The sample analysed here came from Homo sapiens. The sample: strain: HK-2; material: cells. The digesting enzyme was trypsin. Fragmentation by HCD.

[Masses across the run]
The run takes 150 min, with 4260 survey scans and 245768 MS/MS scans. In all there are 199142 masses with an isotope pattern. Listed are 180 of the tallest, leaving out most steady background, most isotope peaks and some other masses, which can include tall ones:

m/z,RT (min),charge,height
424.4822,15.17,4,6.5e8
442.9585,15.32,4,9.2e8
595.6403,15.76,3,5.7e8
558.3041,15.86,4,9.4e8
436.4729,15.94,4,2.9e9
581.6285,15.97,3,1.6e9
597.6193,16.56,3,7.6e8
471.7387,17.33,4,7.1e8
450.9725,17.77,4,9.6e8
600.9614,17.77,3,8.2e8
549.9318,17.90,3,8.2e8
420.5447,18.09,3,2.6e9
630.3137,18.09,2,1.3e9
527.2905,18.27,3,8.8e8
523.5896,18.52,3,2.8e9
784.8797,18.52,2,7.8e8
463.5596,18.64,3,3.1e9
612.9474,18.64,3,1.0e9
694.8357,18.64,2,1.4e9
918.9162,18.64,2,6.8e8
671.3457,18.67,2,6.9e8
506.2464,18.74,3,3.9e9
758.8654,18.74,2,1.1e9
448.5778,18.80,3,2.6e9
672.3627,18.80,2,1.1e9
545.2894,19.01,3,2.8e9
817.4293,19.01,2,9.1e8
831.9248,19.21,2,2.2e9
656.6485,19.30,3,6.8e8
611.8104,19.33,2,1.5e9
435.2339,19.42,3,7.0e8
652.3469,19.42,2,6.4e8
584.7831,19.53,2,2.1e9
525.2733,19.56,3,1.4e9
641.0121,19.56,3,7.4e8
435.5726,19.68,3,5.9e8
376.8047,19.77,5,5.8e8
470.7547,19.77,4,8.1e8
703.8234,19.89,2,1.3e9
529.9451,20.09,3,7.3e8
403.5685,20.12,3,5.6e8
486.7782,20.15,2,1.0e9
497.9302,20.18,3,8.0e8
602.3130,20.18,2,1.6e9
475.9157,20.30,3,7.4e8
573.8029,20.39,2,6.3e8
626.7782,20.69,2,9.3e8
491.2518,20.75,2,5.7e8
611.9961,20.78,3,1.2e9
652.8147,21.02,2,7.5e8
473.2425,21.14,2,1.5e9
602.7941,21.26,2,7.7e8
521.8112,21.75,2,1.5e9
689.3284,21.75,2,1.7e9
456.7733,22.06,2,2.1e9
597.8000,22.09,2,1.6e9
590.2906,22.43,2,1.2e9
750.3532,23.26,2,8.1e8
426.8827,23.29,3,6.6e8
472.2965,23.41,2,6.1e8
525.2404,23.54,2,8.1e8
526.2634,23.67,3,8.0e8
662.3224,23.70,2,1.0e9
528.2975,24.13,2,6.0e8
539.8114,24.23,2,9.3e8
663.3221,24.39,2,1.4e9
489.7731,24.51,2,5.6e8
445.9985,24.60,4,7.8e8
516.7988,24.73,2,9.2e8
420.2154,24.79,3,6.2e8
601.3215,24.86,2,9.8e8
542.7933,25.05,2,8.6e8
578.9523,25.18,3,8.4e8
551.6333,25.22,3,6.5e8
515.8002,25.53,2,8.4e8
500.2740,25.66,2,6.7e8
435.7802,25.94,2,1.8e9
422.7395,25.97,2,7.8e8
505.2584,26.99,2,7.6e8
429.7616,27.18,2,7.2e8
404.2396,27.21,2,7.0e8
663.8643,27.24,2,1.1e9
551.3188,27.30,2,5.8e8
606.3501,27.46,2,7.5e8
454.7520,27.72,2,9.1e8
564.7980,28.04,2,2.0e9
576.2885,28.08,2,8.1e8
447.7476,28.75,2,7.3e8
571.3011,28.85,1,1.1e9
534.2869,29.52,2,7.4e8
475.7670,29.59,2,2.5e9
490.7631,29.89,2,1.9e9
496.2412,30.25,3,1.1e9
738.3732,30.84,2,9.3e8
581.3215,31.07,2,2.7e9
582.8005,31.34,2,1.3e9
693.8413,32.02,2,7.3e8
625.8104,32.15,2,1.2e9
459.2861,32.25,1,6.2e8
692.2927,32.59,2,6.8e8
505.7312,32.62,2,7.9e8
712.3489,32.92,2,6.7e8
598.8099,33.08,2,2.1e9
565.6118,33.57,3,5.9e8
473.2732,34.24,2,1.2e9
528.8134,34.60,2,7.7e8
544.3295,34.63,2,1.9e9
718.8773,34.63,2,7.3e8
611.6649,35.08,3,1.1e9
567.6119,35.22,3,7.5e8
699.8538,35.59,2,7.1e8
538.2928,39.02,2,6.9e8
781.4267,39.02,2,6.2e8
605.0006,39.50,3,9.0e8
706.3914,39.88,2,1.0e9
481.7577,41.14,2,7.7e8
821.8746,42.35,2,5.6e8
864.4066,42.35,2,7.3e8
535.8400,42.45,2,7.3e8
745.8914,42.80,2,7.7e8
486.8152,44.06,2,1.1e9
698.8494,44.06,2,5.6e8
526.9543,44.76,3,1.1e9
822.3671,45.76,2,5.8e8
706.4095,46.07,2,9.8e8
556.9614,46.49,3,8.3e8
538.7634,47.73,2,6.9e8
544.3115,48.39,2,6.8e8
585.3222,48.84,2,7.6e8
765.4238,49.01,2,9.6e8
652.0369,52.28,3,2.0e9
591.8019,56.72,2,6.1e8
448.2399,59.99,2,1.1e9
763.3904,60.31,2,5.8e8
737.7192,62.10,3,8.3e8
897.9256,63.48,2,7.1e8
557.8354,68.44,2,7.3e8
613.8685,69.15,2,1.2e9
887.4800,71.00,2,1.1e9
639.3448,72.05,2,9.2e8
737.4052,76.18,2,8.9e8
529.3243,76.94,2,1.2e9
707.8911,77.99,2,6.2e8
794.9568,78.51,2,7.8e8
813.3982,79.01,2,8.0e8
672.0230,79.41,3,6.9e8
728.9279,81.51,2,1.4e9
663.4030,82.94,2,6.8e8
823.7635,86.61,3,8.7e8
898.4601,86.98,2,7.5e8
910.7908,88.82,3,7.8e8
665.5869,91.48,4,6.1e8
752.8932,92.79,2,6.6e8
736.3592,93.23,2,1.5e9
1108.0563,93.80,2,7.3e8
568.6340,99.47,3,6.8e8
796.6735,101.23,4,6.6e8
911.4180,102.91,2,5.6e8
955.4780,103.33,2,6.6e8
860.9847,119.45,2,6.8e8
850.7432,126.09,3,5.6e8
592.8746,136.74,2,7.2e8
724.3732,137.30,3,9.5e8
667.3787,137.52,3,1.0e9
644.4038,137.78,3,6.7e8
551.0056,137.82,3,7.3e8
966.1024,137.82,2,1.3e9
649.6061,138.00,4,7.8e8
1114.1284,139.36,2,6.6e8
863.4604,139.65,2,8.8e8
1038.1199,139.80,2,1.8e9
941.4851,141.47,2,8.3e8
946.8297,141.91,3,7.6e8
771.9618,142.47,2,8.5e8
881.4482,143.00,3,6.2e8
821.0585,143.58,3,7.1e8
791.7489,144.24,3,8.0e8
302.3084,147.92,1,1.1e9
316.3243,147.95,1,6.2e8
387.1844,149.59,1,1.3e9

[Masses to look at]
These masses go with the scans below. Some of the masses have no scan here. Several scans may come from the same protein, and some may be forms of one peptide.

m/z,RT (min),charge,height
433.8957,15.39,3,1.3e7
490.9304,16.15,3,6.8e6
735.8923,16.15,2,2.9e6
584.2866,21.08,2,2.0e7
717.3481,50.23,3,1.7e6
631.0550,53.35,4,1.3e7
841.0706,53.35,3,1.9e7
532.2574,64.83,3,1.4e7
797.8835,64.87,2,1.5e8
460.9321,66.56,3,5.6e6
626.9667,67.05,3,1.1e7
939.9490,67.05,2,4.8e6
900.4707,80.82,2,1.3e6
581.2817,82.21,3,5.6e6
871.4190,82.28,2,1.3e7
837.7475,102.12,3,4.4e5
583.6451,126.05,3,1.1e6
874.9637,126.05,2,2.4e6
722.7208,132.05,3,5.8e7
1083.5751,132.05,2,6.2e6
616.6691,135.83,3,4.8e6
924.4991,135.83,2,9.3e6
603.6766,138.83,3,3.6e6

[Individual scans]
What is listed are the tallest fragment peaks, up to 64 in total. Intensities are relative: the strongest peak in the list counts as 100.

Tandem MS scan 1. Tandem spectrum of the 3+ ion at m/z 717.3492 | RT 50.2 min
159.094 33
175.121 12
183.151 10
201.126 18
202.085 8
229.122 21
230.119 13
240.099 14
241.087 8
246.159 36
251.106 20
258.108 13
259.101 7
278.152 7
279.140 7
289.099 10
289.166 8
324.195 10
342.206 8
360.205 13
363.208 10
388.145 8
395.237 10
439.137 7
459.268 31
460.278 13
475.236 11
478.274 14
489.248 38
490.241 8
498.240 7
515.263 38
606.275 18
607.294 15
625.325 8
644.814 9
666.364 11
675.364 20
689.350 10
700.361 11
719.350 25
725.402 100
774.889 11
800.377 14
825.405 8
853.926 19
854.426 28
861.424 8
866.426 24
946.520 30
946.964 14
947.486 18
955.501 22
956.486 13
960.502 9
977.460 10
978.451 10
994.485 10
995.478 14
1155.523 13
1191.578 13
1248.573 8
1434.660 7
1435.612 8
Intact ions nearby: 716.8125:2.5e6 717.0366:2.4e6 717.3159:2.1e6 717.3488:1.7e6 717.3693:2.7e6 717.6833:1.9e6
Interpreted peaks: 459.268: y4 | 861.424: y7 | 960.502: y8 | 774.889: y13++ | 825.405: y14++ | 853.926: y15++ | 946.964: y16++ | 258.108: b2 | 279.140: y5-NH3++ | 240.099: b2-H2O | 241.087: b2-NH3 | 230.119: a2 | 159.094: immonium W | 854.426: y15++ isotope
Best hit: EQWGTLTDC(+57.02)VVMRDPNTK (0.90)

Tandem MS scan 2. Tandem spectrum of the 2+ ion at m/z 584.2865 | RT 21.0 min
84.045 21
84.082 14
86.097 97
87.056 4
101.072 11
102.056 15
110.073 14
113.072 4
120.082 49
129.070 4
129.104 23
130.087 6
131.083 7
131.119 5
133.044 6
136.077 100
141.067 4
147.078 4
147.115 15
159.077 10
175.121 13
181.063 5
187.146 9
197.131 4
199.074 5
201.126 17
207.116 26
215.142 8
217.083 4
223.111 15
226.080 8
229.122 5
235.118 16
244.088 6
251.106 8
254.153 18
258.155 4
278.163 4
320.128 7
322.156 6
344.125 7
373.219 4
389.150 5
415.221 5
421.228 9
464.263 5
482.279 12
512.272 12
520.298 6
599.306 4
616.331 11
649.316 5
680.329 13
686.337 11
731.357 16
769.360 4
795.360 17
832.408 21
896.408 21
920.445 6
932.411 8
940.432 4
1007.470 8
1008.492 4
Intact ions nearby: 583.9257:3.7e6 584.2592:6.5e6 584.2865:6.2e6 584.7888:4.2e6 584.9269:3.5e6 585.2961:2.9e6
Interpreted peaks: 175.121: y1 | 322.156: y2 | 421.228: y3 | 520.298: y4 | 680.329: y5 | 795.360: y6 | 896.408: y7 | 159.077: b2 | 616.331: y5-CH4SO | 731.357: y6-CH4SO | 832.408: y7-CH4SO | 141.067: b2-H2O | 254.153: b3-H2O | 131.083: a2 | 86.097: immonium L/I | 133.044: immonium C(cam)
Best hit: GTLTDC(+57.02)VVM(+15.99)R (0.99)

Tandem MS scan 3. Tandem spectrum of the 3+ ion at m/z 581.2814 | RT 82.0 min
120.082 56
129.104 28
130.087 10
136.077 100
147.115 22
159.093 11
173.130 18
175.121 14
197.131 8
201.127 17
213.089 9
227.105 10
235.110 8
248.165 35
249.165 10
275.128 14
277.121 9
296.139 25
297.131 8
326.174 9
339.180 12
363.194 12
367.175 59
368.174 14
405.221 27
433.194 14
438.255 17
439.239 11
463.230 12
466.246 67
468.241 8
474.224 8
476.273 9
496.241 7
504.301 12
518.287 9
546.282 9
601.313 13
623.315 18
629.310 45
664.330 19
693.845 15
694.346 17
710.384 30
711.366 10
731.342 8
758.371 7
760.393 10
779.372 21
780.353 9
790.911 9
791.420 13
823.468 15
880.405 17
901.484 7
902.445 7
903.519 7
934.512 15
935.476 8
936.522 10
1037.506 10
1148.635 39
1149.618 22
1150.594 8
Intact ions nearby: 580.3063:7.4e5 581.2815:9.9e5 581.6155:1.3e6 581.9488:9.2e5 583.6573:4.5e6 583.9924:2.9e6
Interpreted peaks: 175.121: y1 | 504.301: y4 | 664.330: y5 | 779.372: y6 | 880.405: y7 | 277.121: b2 | 120.082: immonium F | 159.093: immonium W
Best hit: FEQWGTLTDC(+57.02)VVMR (0.90)

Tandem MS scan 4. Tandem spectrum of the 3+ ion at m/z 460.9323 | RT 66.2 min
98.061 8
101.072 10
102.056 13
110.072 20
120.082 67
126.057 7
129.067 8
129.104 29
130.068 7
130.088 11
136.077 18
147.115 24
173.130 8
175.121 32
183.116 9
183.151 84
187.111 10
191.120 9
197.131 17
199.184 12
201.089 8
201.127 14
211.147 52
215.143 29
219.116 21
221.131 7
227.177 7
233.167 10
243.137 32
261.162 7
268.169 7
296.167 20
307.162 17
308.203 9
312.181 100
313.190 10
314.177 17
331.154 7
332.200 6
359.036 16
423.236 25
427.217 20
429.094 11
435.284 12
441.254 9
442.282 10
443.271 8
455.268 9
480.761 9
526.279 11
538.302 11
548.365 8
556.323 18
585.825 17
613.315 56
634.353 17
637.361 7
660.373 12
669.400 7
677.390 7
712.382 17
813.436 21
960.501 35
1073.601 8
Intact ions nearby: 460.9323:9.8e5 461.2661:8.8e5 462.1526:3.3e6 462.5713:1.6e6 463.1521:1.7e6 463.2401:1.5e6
Interpreted peaks: 175.121: y1 | 312.181: y2 | 427.217: y3 | 526.279: y4 | 613.315: y5 | 307.162: y5++ | 712.382: y6 | 813.436: y7 | 960.501: y8 | 480.761: y8++ | 1073.601: y9 | 585.825: y10++ | 634.353: y11++ | 423.236: y11+++ | 211.147: b2 | 308.203: b3 | 669.400: b6 | 183.151: a2 | 173.130: internal-TV-CO | 183.116: internal-TV-H2O | 187.111: internal-VS | 201.127: internal-TV | 233.167: internal-LF-CO | 261.162: internal-LF | 455.268: internal-PPLF | 556.323: internal-PPLFT | 110.072: immonium H | 120.082: immonium F
Best hit: IPPLFTVSVDHR (0.99)

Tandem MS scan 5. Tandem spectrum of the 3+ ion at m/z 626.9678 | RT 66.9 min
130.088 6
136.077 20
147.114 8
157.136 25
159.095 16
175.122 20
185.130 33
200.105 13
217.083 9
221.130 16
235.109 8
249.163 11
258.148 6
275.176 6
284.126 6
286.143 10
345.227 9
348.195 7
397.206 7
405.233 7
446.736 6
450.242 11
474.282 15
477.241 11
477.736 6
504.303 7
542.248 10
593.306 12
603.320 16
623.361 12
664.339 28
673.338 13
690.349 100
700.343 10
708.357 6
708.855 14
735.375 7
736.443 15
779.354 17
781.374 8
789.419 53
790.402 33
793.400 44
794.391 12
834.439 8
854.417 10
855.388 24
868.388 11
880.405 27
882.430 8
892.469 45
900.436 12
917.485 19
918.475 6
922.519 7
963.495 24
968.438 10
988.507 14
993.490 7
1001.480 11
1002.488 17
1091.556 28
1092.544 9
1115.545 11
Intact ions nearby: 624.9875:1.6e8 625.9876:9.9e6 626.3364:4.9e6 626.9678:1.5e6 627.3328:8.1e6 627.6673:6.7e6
Relative to scan 3, the neutral mass is about 137.06 Da heavier. Recurring here: that scan's y1, y4, y5 and y7.
Interpreted peaks: 175.122: y1 | 405.233: y3 | 504.303: y4 | 664.339: y5 | 779.354: y6 | 880.405: y7 | 993.490: y8 | 868.388: b7-H2O | 542.248: b9-NH3++ | 159.095: immonium W
Best hit: HFEQWGTLTDC(+57.02)VVMR (0.90)

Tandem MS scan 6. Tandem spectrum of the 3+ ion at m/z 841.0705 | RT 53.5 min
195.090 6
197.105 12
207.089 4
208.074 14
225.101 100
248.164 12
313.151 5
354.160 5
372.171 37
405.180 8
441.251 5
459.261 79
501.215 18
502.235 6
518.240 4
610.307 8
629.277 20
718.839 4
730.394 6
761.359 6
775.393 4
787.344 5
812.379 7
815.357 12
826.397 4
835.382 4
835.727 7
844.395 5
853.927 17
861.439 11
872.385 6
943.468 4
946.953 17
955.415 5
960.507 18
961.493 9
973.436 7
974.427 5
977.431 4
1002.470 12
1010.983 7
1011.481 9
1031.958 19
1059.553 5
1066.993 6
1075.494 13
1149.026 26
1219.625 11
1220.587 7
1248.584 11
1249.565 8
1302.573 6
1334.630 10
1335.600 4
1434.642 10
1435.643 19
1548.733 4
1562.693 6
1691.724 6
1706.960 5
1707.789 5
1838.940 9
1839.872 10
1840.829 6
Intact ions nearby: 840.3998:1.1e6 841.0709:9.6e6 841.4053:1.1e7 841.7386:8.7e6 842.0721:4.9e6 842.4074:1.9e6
Relative to scan 1, this peptide measures about 371.16 Da heavier. The peaks in common include that scan's y4, y7, y8, y15++ and y16++. Moved by the same mass, divided by the ion's charge: that scan's b2 to 629.277 (b5 here), y14++ to 1010.983 (y17++ here).
Interpreted peaks: 248.164: y2 | 459.261: y4 | 730.394: y6 | 861.439: y7 | 960.507: y8 | 1059.553: y9 | 1219.625: y10 | 610.307: y10++ | 1334.630: y11 | 1435.643: y12 | 1548.733: y13 | 853.927: y15++ | 946.953: y16++ | 1010.983: y17++ | 1075.494: y18++ | 1149.026: y19++ | 225.101: b2 | 372.171: b3 | 501.215: b4 | 629.277: b5 | 815.357: b6 | 872.385: b7 | 973.436: b8 | 1302.573: b11 | 974.427: b16++ | 1031.958: b17++ | 441.251: y4-H2O | 844.395: y7-NH3 | 943.468: y8-NH3 | 1002.470: y17-NH3++ | 1066.993: y18-NH3++ | 207.089: b2-H2O | 354.160: b3-H2O | 955.415: b8-H2O | 197.105: a2 | 835.382: precursor-NH3+++ | 313.151: internal-PNT | 405.180: internal-FEQ | 1011.481: y17++ isotope
Best hit: SHFEQWGTLTDC(+57.02)VVMRDPNTK (0.99)

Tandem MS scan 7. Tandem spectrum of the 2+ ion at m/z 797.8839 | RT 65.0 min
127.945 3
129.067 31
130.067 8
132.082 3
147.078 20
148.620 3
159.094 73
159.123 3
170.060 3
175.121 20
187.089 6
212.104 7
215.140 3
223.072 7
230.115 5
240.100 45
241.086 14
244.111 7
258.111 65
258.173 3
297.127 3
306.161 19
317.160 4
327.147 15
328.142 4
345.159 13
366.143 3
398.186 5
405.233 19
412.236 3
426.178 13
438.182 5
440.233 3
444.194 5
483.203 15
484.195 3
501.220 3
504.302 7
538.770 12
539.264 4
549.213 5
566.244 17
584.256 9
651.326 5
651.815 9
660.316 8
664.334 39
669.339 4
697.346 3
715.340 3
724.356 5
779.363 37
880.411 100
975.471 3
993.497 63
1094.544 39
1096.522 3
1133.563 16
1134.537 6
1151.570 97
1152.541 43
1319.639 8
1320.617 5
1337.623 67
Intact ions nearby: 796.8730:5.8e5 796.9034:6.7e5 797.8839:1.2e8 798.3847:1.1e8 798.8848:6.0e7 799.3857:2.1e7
Relative to scan 3, the neutral mass is about 147.07 Da lighter. The peaks in common include scan 3's y1, y4, y5, y6 and y7.
Interpreted peaks: 175.121: y1 | 306.161: y2 | 405.233: y3 | 504.302: y4 | 664.334: y5 | 779.363: y6 | 880.411: y7 | 993.497: y8 | 1094.544: y9 | 1151.570: y10 | 258.111: b2 | 444.194: b3 | 501.220: b4 | 715.340: b6 | 538.770: y9-H2O++ | 539.264: y9-NH3++ | 1133.563: y10-H2O | 1134.537: y10-NH3 | 1319.639: y11-H2O | 1320.617: y11-NH3 | 660.316: y11-H2O++ | 724.356: y12-H2O++ | 240.100: b2-H2O | 241.086: b2-NH3 | 426.178: b3-H2O | 483.203: b4-H2O | 484.195: b4-NH3 | 584.256: b5-H2O | 697.346: b6-H2O | 230.115: a2 | 215.140: internal-TL | 244.111: internal-WG | 327.147: internal-WGT-H2O | 345.159: internal-WGT | 159.094: immonium W
Best hit: EQWGTLTDC(+57.02)VVMR (0.99)

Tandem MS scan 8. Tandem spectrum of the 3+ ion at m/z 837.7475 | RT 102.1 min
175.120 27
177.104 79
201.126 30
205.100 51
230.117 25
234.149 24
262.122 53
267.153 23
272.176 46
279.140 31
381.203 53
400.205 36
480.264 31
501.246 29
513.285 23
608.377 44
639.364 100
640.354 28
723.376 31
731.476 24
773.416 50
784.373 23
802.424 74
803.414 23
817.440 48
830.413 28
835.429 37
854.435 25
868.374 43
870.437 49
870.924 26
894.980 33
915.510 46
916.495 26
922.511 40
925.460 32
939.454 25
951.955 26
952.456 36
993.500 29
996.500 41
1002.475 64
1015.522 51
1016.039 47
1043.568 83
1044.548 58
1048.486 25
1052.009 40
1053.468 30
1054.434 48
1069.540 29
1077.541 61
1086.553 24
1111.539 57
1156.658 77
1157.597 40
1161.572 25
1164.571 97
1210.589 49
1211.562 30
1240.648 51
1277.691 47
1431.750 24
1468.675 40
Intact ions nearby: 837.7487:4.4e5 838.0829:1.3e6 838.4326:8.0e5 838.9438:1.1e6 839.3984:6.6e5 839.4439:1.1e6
Interpreted peaks: 723.376: y6 | 854.435: y7 | 925.460: y8 | 996.500: y9 | 1111.539: y10 | 1210.589: y11 | 1468.675: y13 | 784.373: y14++ | 870.437: y16++ | 951.955: y17++ | 1002.475: y18++ | 1052.009: y19++ | 205.100: b2 | 262.122: b3 | 177.104: a2 | 952.456: y17++ isotope
Best hit: GFGFVTYATVEEVDAAMN(+0.98)ARPHK (0.75) or GFGFVTYATVEEVDAAMNAR(+0.98)PHK (0.10)

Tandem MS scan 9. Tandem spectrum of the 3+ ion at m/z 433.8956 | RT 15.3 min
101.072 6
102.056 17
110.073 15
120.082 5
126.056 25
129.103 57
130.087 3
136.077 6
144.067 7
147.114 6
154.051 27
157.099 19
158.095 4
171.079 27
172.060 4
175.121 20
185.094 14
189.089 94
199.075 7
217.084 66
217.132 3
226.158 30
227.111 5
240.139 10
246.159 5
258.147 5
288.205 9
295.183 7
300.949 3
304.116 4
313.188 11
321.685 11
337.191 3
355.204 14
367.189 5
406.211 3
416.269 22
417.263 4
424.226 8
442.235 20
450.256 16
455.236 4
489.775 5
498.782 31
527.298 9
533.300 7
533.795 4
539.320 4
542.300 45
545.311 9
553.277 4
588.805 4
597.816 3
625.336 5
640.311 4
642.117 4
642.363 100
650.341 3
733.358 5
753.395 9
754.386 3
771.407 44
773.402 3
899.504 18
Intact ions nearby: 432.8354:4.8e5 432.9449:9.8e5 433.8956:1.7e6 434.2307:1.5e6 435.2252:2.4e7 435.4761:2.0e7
Interpreted peaks: 175.121: y1 | 288.205: y2 | 416.269: y3 | 545.311: y4 | 642.363: y5 | 321.685: y5++ | 771.407: y6 | 899.504: y7 | 450.256: y7++ | 498.782: y8++ | 542.300: y9++ | 217.084: b2 | 304.116: b3 | 158.095: y1-NH3 | 527.298: y4-H2O | 625.336: y5-NH3 | 753.395: y6-H2O | 754.386: y6-NH3 | 489.775: y8-H2O++ | 597.816: y10-H2O++ | 199.075: b2-H2O | 189.089: a2 | 650.341: precursor++ | 157.099: internal-SP-CO | 185.094: internal-SP | 226.158: internal-PK | 240.139: internal-KE-H2O | 258.147: internal-KE | 313.188: internal-SPK | 337.191: internal-PKE-H2O | 355.204: internal-PKE | 442.235: internal-ESPK | 101.072: immonium Q | 102.056: immonium E
Best hit: SESPKEPEQLR (0.99)

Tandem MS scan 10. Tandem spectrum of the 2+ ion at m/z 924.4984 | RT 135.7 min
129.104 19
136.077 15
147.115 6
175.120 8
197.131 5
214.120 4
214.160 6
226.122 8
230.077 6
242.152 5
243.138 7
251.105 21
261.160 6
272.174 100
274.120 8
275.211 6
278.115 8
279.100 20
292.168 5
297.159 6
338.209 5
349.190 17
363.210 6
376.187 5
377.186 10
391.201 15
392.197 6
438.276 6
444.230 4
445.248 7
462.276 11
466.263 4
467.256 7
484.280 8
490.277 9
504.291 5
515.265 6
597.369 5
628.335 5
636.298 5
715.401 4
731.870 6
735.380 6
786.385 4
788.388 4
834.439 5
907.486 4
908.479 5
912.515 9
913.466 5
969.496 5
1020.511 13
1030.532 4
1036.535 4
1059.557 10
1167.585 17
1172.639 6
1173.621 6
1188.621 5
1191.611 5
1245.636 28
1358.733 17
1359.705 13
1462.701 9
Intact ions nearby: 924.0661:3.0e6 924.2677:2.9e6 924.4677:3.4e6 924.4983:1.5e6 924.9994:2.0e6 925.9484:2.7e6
Interpreted peaks: 175.120: y1 | 272.174: y2 | 444.230: y4 | 515.265: y5 | 628.335: y6 | 912.515: y9 | 1059.557: y10 | 1188.621: y11 | 1245.636: y12 | 1358.733: y13 | 214.120: b3 | 377.186: b4 | 490.277: b5 | 129.104: a2 | 349.190: a4 | 462.276: a5 | 242.152: internal-IAG | 278.115: internal-GGY | 391.201: internal-GGYI | 136.077: immonium Y
Best hit: VGGYILGEFGNLIAGDPR (0.99)

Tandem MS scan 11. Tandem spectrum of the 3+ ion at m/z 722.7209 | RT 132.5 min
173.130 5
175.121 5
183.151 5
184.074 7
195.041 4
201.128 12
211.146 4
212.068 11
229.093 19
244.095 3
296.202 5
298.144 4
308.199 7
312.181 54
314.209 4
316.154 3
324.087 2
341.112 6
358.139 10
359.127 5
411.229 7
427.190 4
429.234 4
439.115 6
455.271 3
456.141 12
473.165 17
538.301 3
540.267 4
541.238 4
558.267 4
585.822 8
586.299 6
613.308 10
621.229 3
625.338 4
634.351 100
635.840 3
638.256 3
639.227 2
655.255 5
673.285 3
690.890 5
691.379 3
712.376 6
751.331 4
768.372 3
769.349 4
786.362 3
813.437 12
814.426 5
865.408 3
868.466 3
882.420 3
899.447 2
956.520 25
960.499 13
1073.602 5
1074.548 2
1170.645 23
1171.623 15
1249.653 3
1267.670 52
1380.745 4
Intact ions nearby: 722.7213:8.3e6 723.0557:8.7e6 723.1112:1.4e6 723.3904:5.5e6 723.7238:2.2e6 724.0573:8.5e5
Relative to scan 4, the neutral mass is about 785.37 Da heavier. The peaks in common include scan 4's y2, y5, y6, y7, y8, y9, y10++ and y11++.
Interpreted peaks: 175.121: y1 | 312.181: y2 | 613.308: y5 | 712.376: y6 | 813.437: y7 | 960.499: y8 | 1073.602: y9 | 1170.645: y10 | 585.822: y10++ | 1267.670: y11 | 634.351: y11++ | 1380.745: y12 | 690.890: y12++ | 229.093: b2 | 358.139: b3 | 473.165: b4 | 673.285: b6 | 786.362: b7 | 899.447: b8 | 1249.653: y11-H2O | 625.338: y11-H2O++ | 212.068: b2-NH3 | 341.112: b3-NH3 | 456.141: b4-NH3 | 768.372: b7-H2O | 769.349: b7-NH3 | 882.420: b8-NH3 | 183.151: internal-IP-CO | 211.146: internal-IP | 244.095: internal-NE | 296.202: internal-ISI-H2O | 298.144: internal-DIS-H2O | 308.199: internal-IPP | 314.209: internal-ISI | 316.154: internal-DIS | 455.271: internal-PPLF
Best hit: NNEDISIIPPLFTVSVDHR (0.99)

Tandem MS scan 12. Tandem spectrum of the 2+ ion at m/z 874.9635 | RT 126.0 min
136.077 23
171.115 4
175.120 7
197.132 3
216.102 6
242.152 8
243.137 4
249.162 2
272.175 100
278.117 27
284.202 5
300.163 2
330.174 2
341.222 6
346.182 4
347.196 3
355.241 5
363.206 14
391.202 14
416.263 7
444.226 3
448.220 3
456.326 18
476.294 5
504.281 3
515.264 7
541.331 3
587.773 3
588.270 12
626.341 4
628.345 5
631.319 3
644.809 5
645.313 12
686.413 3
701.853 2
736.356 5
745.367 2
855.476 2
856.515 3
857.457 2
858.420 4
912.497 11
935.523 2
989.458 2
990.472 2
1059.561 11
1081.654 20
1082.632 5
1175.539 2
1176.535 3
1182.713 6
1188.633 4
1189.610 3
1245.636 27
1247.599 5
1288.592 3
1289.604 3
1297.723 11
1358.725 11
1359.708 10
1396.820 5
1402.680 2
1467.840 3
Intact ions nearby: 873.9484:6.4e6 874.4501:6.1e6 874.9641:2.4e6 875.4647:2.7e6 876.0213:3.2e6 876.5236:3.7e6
Compared with scan 10, the neutral mass is about 99.07 Da lighter. Shared peaks include that scan's y2, y4, y5, y6, y9, y10, y12 and y13. Moved by the same mass: that scan's b4 to 278.117 (b3 here), b5 to 391.202 (b4 here).
Interpreted peaks: 175.120: y1 | 272.175: y2 | 444.226: y4 | 515.264: y5 | 628.345: y6 | 855.476: y8 | 912.497: y9 | 1059.561: y10 | 1245.636: y12 | 1358.725: y13 | 278.117: b3 | 391.202: b4 | 504.281: b5 | 990.472: b10-H2O | 363.206: a4 | 476.294: a5 | 171.115: internal-LG | 242.152: internal-IAG | 284.202: internal-ILG | 341.222: internal-NLI | 355.241: internal-LIAG | 136.077: immonium Y
Best hit: GGYILGEFGNLIAGDPR (0.99)

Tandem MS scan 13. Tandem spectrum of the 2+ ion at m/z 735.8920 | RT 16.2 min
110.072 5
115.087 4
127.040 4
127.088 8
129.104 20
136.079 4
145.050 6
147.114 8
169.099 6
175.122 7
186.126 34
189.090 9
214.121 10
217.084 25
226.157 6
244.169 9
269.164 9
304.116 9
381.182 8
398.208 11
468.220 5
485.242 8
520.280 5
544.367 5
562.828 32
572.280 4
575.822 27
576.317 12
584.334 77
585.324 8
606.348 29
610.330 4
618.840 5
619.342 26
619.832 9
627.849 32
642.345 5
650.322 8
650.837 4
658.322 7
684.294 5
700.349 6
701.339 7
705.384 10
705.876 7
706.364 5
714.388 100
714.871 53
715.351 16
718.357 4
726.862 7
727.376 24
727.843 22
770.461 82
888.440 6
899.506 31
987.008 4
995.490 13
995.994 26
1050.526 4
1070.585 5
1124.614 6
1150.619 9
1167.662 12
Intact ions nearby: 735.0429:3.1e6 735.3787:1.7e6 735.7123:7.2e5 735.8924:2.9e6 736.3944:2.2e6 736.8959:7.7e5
Compared with scan 9, this peptide measures about 171.10 Da heavier. The peaks in common include scan 9's b2 and b3. Moved by the same mass, divided by the ion's charge: that scan's y8++ to 584.334 (y9++ here), y9++ to 627.849 (y10++ here).
Interpreted peaks: 147.114: y1 | 544.367: y4 | 770.461: y6 | 899.506: y7 | 1167.662: y9 | 584.334: y9++ | 627.849: y10++ | 217.084: b2 | 304.116: b3 | 572.280: b5 | 129.104: y1-H2O | 1150.619: y9-NH3 | 575.822: y9-NH3++ | 618.840: y10-H2O++ | 619.342: y10-NH3++ | 684.294: b6-NH3 | 189.090: a2 | 727.376: precursor-NH3++ | 269.164: internal-PK(+43.01) | 398.208: internal-PK(+43.01)E | 485.242: internal-ESPK(+43.01)
Best hit: SESPK(+43.01)EPEQLRK (0.85)

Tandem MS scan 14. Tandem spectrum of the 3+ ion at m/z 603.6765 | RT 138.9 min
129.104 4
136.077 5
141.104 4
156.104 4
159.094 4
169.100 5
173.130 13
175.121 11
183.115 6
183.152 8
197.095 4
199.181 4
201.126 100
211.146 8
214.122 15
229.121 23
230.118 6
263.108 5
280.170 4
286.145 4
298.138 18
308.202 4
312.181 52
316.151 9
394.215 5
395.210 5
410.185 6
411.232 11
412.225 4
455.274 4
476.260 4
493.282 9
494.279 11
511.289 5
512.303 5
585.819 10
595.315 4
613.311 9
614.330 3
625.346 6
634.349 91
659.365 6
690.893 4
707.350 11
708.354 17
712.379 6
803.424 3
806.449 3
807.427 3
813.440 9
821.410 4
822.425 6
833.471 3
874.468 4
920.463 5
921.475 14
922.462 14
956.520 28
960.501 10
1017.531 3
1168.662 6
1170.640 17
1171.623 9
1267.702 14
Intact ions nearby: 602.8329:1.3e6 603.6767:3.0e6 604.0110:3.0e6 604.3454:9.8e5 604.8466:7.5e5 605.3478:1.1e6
Against scan 11, this peptide measures about 357.13 Da lighter. Recurring here: scan 11's y2, y5, y6, y8, y10, y10++, y11++ and y12++. Moved by the same mass: scan 11's b6 to 316.151 (b3 here).
Interpreted peaks: 175.121: y1 | 312.181: y2 | 613.311: y5 | 712.379: y6 | 960.501: y8 | 1170.640: y10 | 585.819: y10++ | 1267.702: y11 | 634.349: y11++ | 690.893: y12++ | 229.121: b2 | 316.151: b3 | 410.185: y3-NH3 | 625.346: y11-H2O++ | 411.232: b4-H2O | 201.126: a2 | 183.152: internal-IP-CO | 211.146: internal-IP | 308.202: internal-IPP
Best hit: DISIIPPLFTVSVDHR (0.99)

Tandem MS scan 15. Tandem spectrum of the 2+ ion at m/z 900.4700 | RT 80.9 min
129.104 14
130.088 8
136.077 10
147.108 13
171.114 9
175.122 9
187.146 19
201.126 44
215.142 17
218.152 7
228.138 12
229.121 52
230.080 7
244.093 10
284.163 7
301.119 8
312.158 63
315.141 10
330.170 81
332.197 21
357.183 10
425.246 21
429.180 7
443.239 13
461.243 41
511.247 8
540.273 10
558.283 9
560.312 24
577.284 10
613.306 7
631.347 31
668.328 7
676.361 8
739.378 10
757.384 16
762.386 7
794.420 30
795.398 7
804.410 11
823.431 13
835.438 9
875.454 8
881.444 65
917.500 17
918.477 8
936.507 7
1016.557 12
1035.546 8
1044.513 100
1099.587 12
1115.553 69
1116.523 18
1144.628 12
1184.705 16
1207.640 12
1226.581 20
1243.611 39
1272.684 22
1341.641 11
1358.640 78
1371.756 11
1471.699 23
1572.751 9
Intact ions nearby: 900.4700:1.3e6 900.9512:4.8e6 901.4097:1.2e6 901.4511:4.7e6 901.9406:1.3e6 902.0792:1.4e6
Interpreted peaks: 175.122: y1 | 577.284: y4 | 804.410: y6 | 917.500: y7 | 1016.557: y8 | 1144.628: y9 | 1272.684: y10 | 1371.756: y11 | 230.080: b3 | 301.119: b4 | 429.180: b5
Best hit: DGGAQVQQVLNIEC(+57.02)LR (0.90)

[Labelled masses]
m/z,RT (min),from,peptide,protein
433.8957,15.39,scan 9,SESPKEPEQLR,HNRNPA1 (or a close relative)
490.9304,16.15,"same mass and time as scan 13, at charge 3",SESPK(+43.01)EPEQLRK,HNRNPA1 (or a close relative)
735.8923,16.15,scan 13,SESPK(+43.01)EPEQLRK,HNRNPA1 (or a close relative)
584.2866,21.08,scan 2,GTLTDC(+57.02)VVM(+15.99)R,HNRNPA1 (or a close relative)
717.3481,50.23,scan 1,EQWGTLTDC(+57.02)VVMRDPNTK,HNRNPA1 (or a close relative)
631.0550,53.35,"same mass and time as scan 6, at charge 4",SHFEQWGTLTDC(+57.02)VVMRDPNTK,HNRNPA1 (or a close relative)
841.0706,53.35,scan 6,SHFEQWGTLTDC(+57.02)VVMRDPNTK,HNRNPA1 (or a close relative)
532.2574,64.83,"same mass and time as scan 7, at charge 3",EQWGTLTDC(+57.02)VVMR,HNRNPA1 (or a close relative)
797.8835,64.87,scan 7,EQWGTLTDC(+57.02)VVMR,HNRNPA1 (or a close relative)
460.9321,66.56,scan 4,IPPLFTVSVDHR,SSR4
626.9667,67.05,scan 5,HFEQWGTLTDC(+57.02)VVMR,HNRNPA1 (or a close relative)
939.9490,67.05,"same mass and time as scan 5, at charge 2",HFEQWGTLTDC(+57.02)VVMR,HNRNPA1 (or a close relative)
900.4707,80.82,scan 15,DGGAQVQQVLNIEC(+57.02)LR,AP2A1
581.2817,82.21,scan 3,FEQWGTLTDC(+57.02)VVMR,HNRNPA1 (or a close relative)
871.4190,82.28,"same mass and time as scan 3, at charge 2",FEQWGTLTDC(+57.02)VVMR,HNRNPA1 (or a close relative)
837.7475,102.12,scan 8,GFGFVTYATVEEVDAAMN(+0.98)ARPHK (site uncertain),HNRNPA1 (or a close relative)
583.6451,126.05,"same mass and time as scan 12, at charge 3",GGYILGEFGNLIAGDPR,AP2A1 (or a close relative)
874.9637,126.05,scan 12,GGYILGEFGNLIAGDPR,AP2A1 (or a close relative)
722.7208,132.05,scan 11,NNEDISIIPPLFTVSVDHR,SSR4
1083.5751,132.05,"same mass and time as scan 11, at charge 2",NNEDISIIPPLFTVSVDHR,SSR4
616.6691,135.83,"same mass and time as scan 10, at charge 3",VGGYILGEFGNLIAGDPR,AP2A1 (or a close relative)
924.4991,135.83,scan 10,VGGYILGEFGNLIAGDPR,AP2A1 (or a close relative)
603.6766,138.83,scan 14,DISIIPPLFTVSVDHR,SSR4

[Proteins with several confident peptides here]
- Scans 1, 2, 3, 5, 6, 7, 8, 9 and 13: 9 peptides of Heterogeneous nuclear ribonucleoprotein A1 (HNRNPA1, P09651). These scans cover residues 4-15, 32-52 and 56-78 of its 372 residues. Each could also come from a close relative.
- Scans 4, 11 and 14: 3 peptides of Translocon-associated protein subunit delta (SSR4, P51571). These scans cover residues 121-139 of its 173 residues.
- Scans 10, 12 and 15: 3 peptides of AP-2 complex subunit alpha-1 (AP2A1, O95782). These scans cover residues 499-516 and 817-832 of its 977 residues. 2 of the peptides could also come from a close relative.